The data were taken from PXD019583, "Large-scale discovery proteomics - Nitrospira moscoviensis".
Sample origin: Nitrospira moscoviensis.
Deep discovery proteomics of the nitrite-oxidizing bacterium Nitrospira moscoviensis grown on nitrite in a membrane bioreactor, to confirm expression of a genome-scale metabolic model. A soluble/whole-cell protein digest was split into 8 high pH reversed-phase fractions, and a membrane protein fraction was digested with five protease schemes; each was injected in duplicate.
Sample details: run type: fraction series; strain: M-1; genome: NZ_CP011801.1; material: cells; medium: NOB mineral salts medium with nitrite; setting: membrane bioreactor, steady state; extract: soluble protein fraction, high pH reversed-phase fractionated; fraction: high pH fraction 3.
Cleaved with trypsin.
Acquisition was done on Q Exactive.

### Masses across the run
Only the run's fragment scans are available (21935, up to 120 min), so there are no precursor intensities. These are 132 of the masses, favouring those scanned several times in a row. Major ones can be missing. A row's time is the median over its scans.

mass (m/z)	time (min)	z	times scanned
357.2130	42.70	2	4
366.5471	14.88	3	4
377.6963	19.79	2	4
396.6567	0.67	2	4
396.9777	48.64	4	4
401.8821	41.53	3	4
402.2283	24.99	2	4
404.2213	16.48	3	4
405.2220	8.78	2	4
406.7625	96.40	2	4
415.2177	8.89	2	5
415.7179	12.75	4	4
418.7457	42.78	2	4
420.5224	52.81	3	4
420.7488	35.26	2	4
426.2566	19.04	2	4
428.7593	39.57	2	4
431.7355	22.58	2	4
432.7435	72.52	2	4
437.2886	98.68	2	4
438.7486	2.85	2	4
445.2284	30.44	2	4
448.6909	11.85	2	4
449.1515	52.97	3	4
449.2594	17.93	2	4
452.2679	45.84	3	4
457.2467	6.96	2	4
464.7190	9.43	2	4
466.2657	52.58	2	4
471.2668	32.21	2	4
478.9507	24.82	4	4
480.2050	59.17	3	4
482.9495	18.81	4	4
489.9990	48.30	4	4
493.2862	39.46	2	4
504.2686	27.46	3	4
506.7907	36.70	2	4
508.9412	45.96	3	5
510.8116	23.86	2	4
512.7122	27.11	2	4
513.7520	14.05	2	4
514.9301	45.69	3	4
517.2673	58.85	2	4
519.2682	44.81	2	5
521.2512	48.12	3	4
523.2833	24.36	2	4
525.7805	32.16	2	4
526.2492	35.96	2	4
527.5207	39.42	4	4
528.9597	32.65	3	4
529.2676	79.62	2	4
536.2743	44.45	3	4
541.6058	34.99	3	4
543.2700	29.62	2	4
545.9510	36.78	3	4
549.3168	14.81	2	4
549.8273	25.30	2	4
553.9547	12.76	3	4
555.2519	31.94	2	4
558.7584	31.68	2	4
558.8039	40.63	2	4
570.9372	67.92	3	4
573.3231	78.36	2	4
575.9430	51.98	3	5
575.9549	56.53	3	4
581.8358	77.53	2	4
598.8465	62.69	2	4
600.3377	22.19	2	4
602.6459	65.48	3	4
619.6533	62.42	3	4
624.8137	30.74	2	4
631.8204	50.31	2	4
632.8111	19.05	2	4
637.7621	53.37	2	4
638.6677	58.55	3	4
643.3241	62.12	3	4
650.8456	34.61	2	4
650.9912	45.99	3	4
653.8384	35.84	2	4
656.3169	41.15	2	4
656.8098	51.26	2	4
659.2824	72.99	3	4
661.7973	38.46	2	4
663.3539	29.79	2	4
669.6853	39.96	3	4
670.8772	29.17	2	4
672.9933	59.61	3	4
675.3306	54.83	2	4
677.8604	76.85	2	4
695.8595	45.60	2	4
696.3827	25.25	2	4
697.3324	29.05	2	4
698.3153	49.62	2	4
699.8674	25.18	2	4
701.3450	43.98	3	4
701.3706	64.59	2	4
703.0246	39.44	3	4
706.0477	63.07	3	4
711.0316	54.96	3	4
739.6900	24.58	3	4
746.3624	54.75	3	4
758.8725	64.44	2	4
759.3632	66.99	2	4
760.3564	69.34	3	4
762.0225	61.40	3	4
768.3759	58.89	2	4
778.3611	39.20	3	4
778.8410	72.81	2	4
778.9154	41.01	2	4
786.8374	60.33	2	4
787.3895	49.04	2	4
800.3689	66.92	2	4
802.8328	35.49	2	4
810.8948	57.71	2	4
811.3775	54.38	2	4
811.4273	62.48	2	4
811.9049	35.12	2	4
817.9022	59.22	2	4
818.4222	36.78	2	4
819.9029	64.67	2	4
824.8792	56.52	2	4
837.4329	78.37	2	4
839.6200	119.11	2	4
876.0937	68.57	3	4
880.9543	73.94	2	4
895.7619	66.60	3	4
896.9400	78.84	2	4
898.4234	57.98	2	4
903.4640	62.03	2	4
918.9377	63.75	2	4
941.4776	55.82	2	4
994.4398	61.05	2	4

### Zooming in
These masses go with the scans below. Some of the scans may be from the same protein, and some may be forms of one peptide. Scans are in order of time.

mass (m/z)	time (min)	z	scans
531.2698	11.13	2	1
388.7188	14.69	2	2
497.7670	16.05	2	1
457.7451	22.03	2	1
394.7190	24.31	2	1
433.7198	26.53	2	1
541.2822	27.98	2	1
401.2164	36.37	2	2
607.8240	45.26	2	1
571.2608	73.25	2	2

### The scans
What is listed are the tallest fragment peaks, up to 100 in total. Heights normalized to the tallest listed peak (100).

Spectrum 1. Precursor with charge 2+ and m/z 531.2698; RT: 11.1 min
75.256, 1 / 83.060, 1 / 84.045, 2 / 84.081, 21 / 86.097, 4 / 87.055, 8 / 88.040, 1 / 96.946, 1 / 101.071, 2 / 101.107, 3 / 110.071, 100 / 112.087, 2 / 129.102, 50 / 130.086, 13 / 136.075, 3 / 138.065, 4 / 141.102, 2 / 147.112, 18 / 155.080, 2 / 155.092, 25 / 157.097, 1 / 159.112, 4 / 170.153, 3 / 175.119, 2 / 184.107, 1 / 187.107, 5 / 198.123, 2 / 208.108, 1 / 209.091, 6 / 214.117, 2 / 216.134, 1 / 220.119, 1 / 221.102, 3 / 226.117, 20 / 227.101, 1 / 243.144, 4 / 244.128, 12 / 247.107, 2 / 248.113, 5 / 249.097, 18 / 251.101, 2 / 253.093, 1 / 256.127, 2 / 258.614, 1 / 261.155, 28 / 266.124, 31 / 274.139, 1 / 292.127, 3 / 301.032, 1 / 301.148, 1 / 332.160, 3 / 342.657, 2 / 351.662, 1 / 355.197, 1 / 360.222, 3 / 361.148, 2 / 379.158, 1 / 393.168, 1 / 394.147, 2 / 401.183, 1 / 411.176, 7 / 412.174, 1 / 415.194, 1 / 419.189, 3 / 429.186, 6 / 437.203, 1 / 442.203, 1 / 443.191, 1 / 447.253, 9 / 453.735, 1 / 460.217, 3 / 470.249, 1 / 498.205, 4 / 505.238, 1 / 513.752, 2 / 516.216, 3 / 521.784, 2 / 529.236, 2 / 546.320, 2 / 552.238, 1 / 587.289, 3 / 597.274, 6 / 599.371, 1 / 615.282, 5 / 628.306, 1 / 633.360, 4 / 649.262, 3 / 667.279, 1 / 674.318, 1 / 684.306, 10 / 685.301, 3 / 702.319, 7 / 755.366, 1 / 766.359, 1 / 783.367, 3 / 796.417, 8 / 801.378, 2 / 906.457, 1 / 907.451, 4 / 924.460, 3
Peptide call: HQYSVSVNK
Match confidence: very strong
Fragment annotation:
147.11 y1
261.16 y2
360.22 y3
447.25 y4
546.32 y5
633.36 y6
796.42 y7
266.12 b2
429.19 b3
516.22 b4
258.61 b4²⁺
615.28 b5
702.32 b6
351.66 b6²⁺
801.38 b7
129.10 y1-H2O
130.09 y1-NH3
243.14 y2-H2O
244.13 y2-NH3
906.46 y8-H2O
907.45 y8-NH3
453.74 y8-H2O²⁺
248.11 b2-H2O
249.10 b2-NH3
411.18 b3-H2O
498.21 b4-H2O
597.27 b5-H2O
684.31 b6-H2O
342.66 b6-H2O²⁺
783.37 b7-H2O
587.29 a5
674.32 a6
159.11 internal SV-CO
187.11 internal SV
214.12 internal VN
251.10 internal YS
256.13 internal SVS-H2O
274.14 internal SVS
292.13 internal QY
301.15 internal SVN
361.15 internal QYS-H2O
379.16 internal QYS
437.20 internal YSVS
84.05 Imm-Q-NH3
84.08 Imm-K-NH3
87.06 Imm-N
101.07 Imm-Q
101.11 Imm-K
110.07 Imm-H
136.08 Imm-Y

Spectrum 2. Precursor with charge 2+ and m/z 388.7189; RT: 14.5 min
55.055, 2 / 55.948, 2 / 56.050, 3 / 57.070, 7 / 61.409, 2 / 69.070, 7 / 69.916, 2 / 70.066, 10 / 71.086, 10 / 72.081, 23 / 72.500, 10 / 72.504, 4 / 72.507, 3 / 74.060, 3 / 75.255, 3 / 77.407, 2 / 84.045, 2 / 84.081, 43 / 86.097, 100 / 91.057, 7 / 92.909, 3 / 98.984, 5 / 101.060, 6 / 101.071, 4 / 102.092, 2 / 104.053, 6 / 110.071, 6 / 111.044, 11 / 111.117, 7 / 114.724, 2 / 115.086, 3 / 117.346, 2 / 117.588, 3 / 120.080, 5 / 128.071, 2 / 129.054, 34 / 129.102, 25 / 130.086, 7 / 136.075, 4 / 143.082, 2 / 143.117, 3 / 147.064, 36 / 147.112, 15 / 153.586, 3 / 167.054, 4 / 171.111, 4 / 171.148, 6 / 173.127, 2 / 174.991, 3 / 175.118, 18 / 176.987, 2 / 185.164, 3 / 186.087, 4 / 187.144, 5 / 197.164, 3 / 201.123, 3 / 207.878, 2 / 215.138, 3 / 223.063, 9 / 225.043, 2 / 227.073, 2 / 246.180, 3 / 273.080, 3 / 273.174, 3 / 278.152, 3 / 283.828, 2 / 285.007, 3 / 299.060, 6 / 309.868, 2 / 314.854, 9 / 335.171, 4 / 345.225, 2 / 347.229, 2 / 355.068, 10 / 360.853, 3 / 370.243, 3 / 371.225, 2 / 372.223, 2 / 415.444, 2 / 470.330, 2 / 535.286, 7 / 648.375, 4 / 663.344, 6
Peptide call: IGQMTVK
Match confidence: strong
Fragment annotation:
147.11 y1
246.18 y2
347.23 y3
663.34 y6
171.11 b2
129.10 y1-H2O
130.09 y1-NH3
143.12 a2
72.08 Imm-V
74.06 Imm-T
84.05 Imm-Q-NH3
84.08 Imm-K-NH3
86.10 Imm-L/I
101.07 Imm-Q
104.05 Imm-M

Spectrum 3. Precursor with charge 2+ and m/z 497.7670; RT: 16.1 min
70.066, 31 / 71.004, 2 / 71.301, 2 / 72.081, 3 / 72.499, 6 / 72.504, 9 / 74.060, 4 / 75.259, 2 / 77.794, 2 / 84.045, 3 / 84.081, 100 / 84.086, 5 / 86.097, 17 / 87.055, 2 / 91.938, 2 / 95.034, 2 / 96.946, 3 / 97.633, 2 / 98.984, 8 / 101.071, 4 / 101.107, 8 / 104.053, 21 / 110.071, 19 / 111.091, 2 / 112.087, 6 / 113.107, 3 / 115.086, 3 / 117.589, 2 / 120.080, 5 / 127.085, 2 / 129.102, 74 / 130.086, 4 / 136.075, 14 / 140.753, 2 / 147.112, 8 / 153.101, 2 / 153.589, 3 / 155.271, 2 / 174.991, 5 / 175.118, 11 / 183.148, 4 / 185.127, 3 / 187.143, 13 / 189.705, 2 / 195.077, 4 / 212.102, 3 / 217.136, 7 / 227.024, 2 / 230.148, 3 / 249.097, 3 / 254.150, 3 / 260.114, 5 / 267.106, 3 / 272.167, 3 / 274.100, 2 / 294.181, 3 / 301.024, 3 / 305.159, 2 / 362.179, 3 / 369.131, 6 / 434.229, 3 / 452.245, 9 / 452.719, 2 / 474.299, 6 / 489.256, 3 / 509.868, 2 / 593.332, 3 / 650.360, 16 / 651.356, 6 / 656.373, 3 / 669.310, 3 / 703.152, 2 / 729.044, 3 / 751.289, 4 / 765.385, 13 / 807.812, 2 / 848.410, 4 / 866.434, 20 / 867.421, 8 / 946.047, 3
Peptide call: KTDGTIGFR
Match confidence: very strong
Fragment annotation:
175.12 y1
593.33 y5
650.36 y6
765.39 y7
866.43 y8
230.15 b2
305.16 y2-NH3
362.18 y3-NH3
848.41 y8-H2O
101.11 a1
489.26 parent-NH3²⁺
74.06 Imm-T
84.08 Imm-K-NH3
86.10 Imm-L/I
112.09 Imm-R-NH3
120.08 Imm-F

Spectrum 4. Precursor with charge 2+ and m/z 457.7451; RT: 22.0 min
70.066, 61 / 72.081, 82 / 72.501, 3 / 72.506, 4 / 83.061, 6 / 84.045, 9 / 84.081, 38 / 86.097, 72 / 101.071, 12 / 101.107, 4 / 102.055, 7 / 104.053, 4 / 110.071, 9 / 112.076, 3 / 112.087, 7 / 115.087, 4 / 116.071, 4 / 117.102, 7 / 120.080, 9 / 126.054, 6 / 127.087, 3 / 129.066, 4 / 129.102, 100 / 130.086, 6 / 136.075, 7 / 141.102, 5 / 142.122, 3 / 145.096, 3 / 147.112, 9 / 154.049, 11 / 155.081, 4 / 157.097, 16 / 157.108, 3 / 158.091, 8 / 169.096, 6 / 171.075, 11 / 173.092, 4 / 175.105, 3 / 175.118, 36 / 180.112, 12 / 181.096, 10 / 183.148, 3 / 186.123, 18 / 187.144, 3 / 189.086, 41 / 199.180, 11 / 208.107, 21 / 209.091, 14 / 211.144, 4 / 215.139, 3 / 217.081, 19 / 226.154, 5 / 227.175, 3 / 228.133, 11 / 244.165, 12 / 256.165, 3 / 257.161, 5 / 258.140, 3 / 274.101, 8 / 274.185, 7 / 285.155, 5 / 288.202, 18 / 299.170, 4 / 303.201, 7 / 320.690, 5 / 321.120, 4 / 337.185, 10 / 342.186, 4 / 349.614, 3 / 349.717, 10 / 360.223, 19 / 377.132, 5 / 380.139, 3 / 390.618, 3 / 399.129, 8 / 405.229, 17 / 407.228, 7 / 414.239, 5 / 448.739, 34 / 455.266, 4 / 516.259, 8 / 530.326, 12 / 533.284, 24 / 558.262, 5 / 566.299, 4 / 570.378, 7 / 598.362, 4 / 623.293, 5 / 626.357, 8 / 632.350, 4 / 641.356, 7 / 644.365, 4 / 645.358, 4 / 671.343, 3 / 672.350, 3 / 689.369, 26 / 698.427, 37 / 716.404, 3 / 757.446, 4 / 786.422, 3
Peptide call: QPGVQMVR
Match confidence: very strong
Fragment annotation:
175.12 y1
274.19 y2
405.23 y3
533.28 y4
632.35 y5
689.37 y6
786.42 y7
157.11 y1-H2O
158.09 y1-NH3
257.16 y2-NH3
516.26 y4-NH3
672.35 y6-NH3
208.11 b2-H2O
209.09 b2-NH3
623.29 b6-H2O
101.07 a1
448.74 parent-H2O²⁺
285.16 internal GVQ
70.07 Imm-P
72.08 Imm-V
84.05 Imm-Q-NH3
104.05 Imm-M
112.09 Imm-R-NH3

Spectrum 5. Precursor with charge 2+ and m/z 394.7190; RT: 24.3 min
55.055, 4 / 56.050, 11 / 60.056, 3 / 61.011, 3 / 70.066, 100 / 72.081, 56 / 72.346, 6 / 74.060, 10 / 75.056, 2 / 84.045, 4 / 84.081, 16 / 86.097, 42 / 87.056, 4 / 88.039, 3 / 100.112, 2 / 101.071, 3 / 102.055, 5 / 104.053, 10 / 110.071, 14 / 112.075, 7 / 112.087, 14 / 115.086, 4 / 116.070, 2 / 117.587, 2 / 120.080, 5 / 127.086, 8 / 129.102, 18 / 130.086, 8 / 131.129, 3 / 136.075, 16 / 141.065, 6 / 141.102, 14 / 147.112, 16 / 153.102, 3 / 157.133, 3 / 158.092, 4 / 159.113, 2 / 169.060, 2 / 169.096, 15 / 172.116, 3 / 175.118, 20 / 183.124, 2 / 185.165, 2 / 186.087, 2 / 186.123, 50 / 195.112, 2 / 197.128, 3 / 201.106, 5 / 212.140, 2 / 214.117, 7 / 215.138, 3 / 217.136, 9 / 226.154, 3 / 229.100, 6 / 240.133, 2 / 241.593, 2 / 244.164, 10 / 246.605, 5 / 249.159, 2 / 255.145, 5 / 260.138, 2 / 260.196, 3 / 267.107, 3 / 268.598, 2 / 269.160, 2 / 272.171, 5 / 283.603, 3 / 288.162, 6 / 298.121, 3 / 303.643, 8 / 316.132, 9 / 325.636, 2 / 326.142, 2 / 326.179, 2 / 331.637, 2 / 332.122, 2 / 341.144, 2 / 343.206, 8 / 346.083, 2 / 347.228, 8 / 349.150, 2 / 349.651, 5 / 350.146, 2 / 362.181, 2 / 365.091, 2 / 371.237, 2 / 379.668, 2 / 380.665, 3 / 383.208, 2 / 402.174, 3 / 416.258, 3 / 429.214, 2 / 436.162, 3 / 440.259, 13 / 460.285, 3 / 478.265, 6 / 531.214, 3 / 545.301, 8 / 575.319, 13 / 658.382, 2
Peptide call: NVPMSLK
Match confidence: strong
Fragment annotation:
147.11 y1
260.20 y2
347.23 y3
478.27 y4
575.32 y5
288.16 y5²⁺
214.12 b2
129.10 y1-H2O
130.09 y1-NH3
87.06 a1
186.12 a2
197.13 internal VP
201.11 internal PM-CO
229.10 internal PM
298.12 internal PMS-H2O
316.13 internal PMS
429.21 internal PMSL
70.07 Imm-P
72.08 Imm-V
84.08 Imm-K-NH3
86.10 Imm-L/I
104.05 Imm-M

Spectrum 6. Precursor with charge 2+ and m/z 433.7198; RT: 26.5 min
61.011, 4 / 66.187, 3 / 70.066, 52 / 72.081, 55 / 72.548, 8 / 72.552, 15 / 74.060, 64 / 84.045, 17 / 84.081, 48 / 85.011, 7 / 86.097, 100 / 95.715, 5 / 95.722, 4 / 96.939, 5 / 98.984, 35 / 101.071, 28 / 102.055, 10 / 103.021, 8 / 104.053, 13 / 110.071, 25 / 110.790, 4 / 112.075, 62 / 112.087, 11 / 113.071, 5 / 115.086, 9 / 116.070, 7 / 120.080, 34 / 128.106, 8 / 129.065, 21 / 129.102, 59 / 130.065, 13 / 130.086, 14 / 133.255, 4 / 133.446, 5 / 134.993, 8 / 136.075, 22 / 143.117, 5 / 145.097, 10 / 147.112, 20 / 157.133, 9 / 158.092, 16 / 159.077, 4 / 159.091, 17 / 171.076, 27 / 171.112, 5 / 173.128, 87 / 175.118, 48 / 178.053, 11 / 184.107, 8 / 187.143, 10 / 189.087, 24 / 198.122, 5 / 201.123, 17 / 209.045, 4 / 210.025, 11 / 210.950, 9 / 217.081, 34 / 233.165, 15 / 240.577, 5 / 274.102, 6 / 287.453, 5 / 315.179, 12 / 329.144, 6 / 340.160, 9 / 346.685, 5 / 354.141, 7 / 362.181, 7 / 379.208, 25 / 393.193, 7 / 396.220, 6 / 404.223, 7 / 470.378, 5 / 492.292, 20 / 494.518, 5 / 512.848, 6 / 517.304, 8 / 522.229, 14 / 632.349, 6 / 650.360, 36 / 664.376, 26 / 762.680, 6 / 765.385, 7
Against scan 3, the neutral mass is about 128.09 Da lighter. Shared peaks include scan 3's y1, y6 and y7.
Peptide call: TDGTIGFR
Match confidence: very strong
Fragment annotation:
175.12 y1
379.21 y3
492.29 y4
650.36 y6
765.39 y7
217.08 b2
274.10 b3
158.09 y1-NH3
362.18 y3-NH3
632.35 y6-H2O
74.06 a1
189.09 a2
86.10 Imm-L/I
112.09 Imm-R-NH3
120.08 Imm-F

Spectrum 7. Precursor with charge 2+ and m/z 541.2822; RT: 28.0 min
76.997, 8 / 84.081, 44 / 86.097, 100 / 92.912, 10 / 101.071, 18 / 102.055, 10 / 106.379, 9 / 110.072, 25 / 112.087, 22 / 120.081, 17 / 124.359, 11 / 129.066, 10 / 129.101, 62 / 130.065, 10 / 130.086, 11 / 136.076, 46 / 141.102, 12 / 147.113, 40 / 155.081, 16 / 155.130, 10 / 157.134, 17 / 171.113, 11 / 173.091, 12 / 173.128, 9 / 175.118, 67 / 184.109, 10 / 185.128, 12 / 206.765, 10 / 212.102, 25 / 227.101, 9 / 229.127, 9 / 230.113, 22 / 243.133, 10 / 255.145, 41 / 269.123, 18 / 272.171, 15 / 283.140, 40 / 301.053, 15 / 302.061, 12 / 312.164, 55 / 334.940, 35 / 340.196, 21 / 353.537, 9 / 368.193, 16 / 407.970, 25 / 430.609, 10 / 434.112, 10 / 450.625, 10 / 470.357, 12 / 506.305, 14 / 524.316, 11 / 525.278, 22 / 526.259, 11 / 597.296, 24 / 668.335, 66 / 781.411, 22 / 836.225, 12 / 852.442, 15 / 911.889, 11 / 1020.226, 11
Peptide call: GATAIAAYSTR
Match confidence: very strong
Fragment annotation:
175.12 y1
526.26 y4
597.30 y5
668.34 y6
781.41 y7
129.07 b2
230.11 b3
212.10 b3-H2O
283.14 b4-H2O
101.07 a2
86.10 Imm-L/I
112.09 Imm-R-NH3
136.08 Imm-Y

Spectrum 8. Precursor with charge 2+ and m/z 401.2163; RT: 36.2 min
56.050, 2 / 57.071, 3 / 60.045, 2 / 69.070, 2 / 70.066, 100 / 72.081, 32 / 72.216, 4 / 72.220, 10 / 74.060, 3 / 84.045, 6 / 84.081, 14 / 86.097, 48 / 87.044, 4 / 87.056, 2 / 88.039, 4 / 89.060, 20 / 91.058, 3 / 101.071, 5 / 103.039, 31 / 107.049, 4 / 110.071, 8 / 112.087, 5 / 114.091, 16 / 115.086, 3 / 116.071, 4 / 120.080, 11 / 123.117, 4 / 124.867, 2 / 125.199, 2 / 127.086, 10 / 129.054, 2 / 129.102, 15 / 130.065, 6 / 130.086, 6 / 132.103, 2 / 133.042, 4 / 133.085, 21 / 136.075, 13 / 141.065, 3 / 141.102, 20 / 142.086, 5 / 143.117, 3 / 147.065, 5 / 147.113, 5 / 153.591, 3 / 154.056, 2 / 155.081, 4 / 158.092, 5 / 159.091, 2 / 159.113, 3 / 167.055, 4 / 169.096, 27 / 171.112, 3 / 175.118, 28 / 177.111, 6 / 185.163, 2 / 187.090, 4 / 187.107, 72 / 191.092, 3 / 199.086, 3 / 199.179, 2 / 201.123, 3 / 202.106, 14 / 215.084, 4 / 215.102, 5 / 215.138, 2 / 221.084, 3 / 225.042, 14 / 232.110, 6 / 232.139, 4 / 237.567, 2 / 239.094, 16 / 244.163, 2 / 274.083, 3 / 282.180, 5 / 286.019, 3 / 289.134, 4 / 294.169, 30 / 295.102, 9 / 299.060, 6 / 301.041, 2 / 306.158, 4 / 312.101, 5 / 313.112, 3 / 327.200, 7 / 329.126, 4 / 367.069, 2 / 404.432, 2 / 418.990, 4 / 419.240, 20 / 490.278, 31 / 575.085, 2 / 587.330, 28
Peptide call: DVPAIMR
Match confidence: strong
Fragment annotation:
175.12 y1
306.16 y2
419.24 y3
490.28 y4
587.33 y5
294.17 y5²⁺
215.10 b2
158.09 y1-NH3
289.13 y2-NH3
88.04 a1
187.11 a2
141.10 internal PA-CO
169.10 internal PA
282.18 internal PAI
70.07 Imm-P
72.08 Imm-V
86.10 Imm-L/I
112.09 Imm-R-NH3

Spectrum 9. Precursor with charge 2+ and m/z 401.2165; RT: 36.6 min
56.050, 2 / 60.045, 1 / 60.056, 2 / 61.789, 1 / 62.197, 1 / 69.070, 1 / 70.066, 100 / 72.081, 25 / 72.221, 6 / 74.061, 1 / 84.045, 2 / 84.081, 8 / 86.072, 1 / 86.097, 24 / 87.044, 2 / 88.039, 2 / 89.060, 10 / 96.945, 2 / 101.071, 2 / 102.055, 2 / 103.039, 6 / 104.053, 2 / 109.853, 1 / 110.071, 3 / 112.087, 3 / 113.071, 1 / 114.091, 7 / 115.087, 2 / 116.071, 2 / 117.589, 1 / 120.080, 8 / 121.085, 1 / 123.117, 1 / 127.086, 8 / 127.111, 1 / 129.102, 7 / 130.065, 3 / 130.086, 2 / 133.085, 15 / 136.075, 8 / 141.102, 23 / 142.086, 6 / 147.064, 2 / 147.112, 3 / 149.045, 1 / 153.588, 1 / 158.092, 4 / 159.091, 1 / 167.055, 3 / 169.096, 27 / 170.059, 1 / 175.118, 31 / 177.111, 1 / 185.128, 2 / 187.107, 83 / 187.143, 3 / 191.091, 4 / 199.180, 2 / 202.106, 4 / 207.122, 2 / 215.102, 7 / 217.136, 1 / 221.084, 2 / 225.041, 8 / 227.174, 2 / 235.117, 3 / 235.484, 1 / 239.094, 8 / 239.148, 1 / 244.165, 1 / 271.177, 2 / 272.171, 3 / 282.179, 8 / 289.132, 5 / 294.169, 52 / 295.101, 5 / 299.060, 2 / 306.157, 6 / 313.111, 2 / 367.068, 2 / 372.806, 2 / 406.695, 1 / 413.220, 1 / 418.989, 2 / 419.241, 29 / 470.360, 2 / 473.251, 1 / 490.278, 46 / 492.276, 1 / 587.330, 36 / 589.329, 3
Same precursor as scan 8 and at about the same time. Shared peaks include scan 8's b2, y1, y2, y3, y4, y5 and y5²⁺.
Peptide call: DVPAIMR
Match confidence: very strong
Fragment annotation:
175.12 y1
306.16 y2
419.24 y3
490.28 y4
587.33 y5
294.17 y5²⁺
215.10 b2
158.09 y1-NH3
289.13 y2-NH3
473.25 y4-NH3
88.04 a1
187.11 a2
141.10 internal PA-CO
169.10 internal PA
185.13 internal AI
282.18 internal PAI
413.22 internal PAIM
70.07 Imm-P
72.08 Imm-V
86.10 Imm-L/I
104.05 Imm-M
112.09 Imm-R-NH3

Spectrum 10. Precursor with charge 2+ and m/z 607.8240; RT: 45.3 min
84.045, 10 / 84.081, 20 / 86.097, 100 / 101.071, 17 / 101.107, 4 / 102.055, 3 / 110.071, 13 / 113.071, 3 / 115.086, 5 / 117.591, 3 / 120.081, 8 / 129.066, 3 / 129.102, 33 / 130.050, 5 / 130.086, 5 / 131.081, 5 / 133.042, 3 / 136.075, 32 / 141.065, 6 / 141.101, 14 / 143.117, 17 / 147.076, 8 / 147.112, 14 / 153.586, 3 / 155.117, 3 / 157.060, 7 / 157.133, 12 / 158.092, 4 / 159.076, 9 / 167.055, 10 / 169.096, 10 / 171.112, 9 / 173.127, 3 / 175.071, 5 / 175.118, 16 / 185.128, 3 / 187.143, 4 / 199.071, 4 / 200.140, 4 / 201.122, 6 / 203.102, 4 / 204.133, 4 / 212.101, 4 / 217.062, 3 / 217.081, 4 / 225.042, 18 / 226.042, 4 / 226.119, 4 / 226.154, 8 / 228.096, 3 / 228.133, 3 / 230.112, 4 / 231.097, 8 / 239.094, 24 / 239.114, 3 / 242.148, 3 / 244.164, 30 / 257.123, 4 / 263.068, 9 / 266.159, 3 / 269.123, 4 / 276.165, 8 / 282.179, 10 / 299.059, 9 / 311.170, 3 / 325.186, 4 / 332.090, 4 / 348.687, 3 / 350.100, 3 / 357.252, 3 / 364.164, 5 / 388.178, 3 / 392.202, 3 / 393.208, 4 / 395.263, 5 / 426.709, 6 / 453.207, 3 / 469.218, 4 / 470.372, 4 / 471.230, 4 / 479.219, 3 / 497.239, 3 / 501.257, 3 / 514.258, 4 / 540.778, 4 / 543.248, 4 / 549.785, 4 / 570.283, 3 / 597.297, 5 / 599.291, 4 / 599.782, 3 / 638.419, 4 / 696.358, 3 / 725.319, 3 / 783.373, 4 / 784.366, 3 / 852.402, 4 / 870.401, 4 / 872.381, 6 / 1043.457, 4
Peptide call: M[Oxidation]DSVQPLAIPK
Match confidence: very strong
Fragment annotation:
147.11 y1
244.16 y2
357.25 y3
638.42 y6
263.07 b2
350.10 b3
129.10 y1-H2O
130.09 y1-NH3
226.15 y2-H2O
199.07 b2-CH4SO
332.09 b3-H2O
282.18 internal PLA
325.19 internal VQP
395.26 internal PLAI
84.05 Imm-Q-NH3
84.08 Imm-K-NH3
86.10 Imm-L/I
101.07 Imm-Q
101.11 Imm-K

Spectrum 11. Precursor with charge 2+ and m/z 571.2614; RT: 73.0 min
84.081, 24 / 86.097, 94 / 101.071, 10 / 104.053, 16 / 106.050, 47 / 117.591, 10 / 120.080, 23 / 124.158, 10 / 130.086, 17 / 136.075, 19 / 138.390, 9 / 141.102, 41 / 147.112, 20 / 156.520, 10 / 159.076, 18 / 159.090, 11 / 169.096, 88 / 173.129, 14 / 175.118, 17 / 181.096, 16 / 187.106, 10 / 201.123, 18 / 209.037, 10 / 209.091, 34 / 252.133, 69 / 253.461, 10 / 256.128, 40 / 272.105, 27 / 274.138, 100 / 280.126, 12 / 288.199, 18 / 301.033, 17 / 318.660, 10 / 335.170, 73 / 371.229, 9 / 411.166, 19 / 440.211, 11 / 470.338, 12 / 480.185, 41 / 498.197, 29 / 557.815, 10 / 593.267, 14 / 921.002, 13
Peptide call: [Gln->pyro-Glu]-QPAMSLEGAPAS
Match confidence: very strong
Fragment annotation:
106.05 y1
274.14 y3
209.09 b2
280.13 b3
411.17 b4
498.20 b5
159.08 y2-H2O
256.13 y3-H2O
480.19 b5-H2O
593.27 b6-H2O
181.10 a2
252.13 a3
141.10 internal PA-CO
169.10 internal PA
173.13 internal SL-CO
201.12 internal SL
86.10 Imm-L/I
101.07 Imm-Q
104.05 Imm-M

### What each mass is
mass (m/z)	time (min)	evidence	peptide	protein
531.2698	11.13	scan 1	HQYSVSVNK	Putative Sulfite reductase, contains SirA-like domain (A0A0K2G838)
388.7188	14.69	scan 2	IGQMTVK	Putative Sulfite reductase, contains SirA-like domain (A0A0K2G838)
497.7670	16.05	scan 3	KTDGTIGFR	Putative Sulfite reductase, contains SirA-like domain (A0A0K2G838)
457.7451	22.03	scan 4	QPGVQMVR	Putative Sulfite reductase, contains SirA-like domain (A0A0K2G838)
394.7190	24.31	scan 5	NVPMSLK	Putative Sulfite reductase, contains SirA-like domain (A0A0K2G838)
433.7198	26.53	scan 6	TDGTIGFR	Putative Sulfite reductase, contains SirA-like domain (A0A0K2G838)
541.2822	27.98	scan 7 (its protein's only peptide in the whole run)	GATAIAAYSTR	ykoU (rests on one peptide)
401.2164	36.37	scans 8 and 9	DVPAIMR	Putative Sulfite reductase, contains SirA-like domain (A0A0K2G838)
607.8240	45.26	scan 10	M[Oxidation]DSVQPLAIPK	Putative Sulfite reductase, contains SirA-like domain (A0A0K2G838)
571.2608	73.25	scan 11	[Gln->pyro-Glu]-QPAMSLEGAPAS	rpsB

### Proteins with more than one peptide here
- Scans 1, 2, 3, 4, 5, 6, 8, 9 and 10: 8 peptides of Putative Sulfite reductase, contains SirA-like domain (NITMOv2_0334, A0A0K2G838). These scans cover residues 1-11, 59-66, 111-117, 203-211, 512-518, 625-633 and 798-804 of its 832 residues.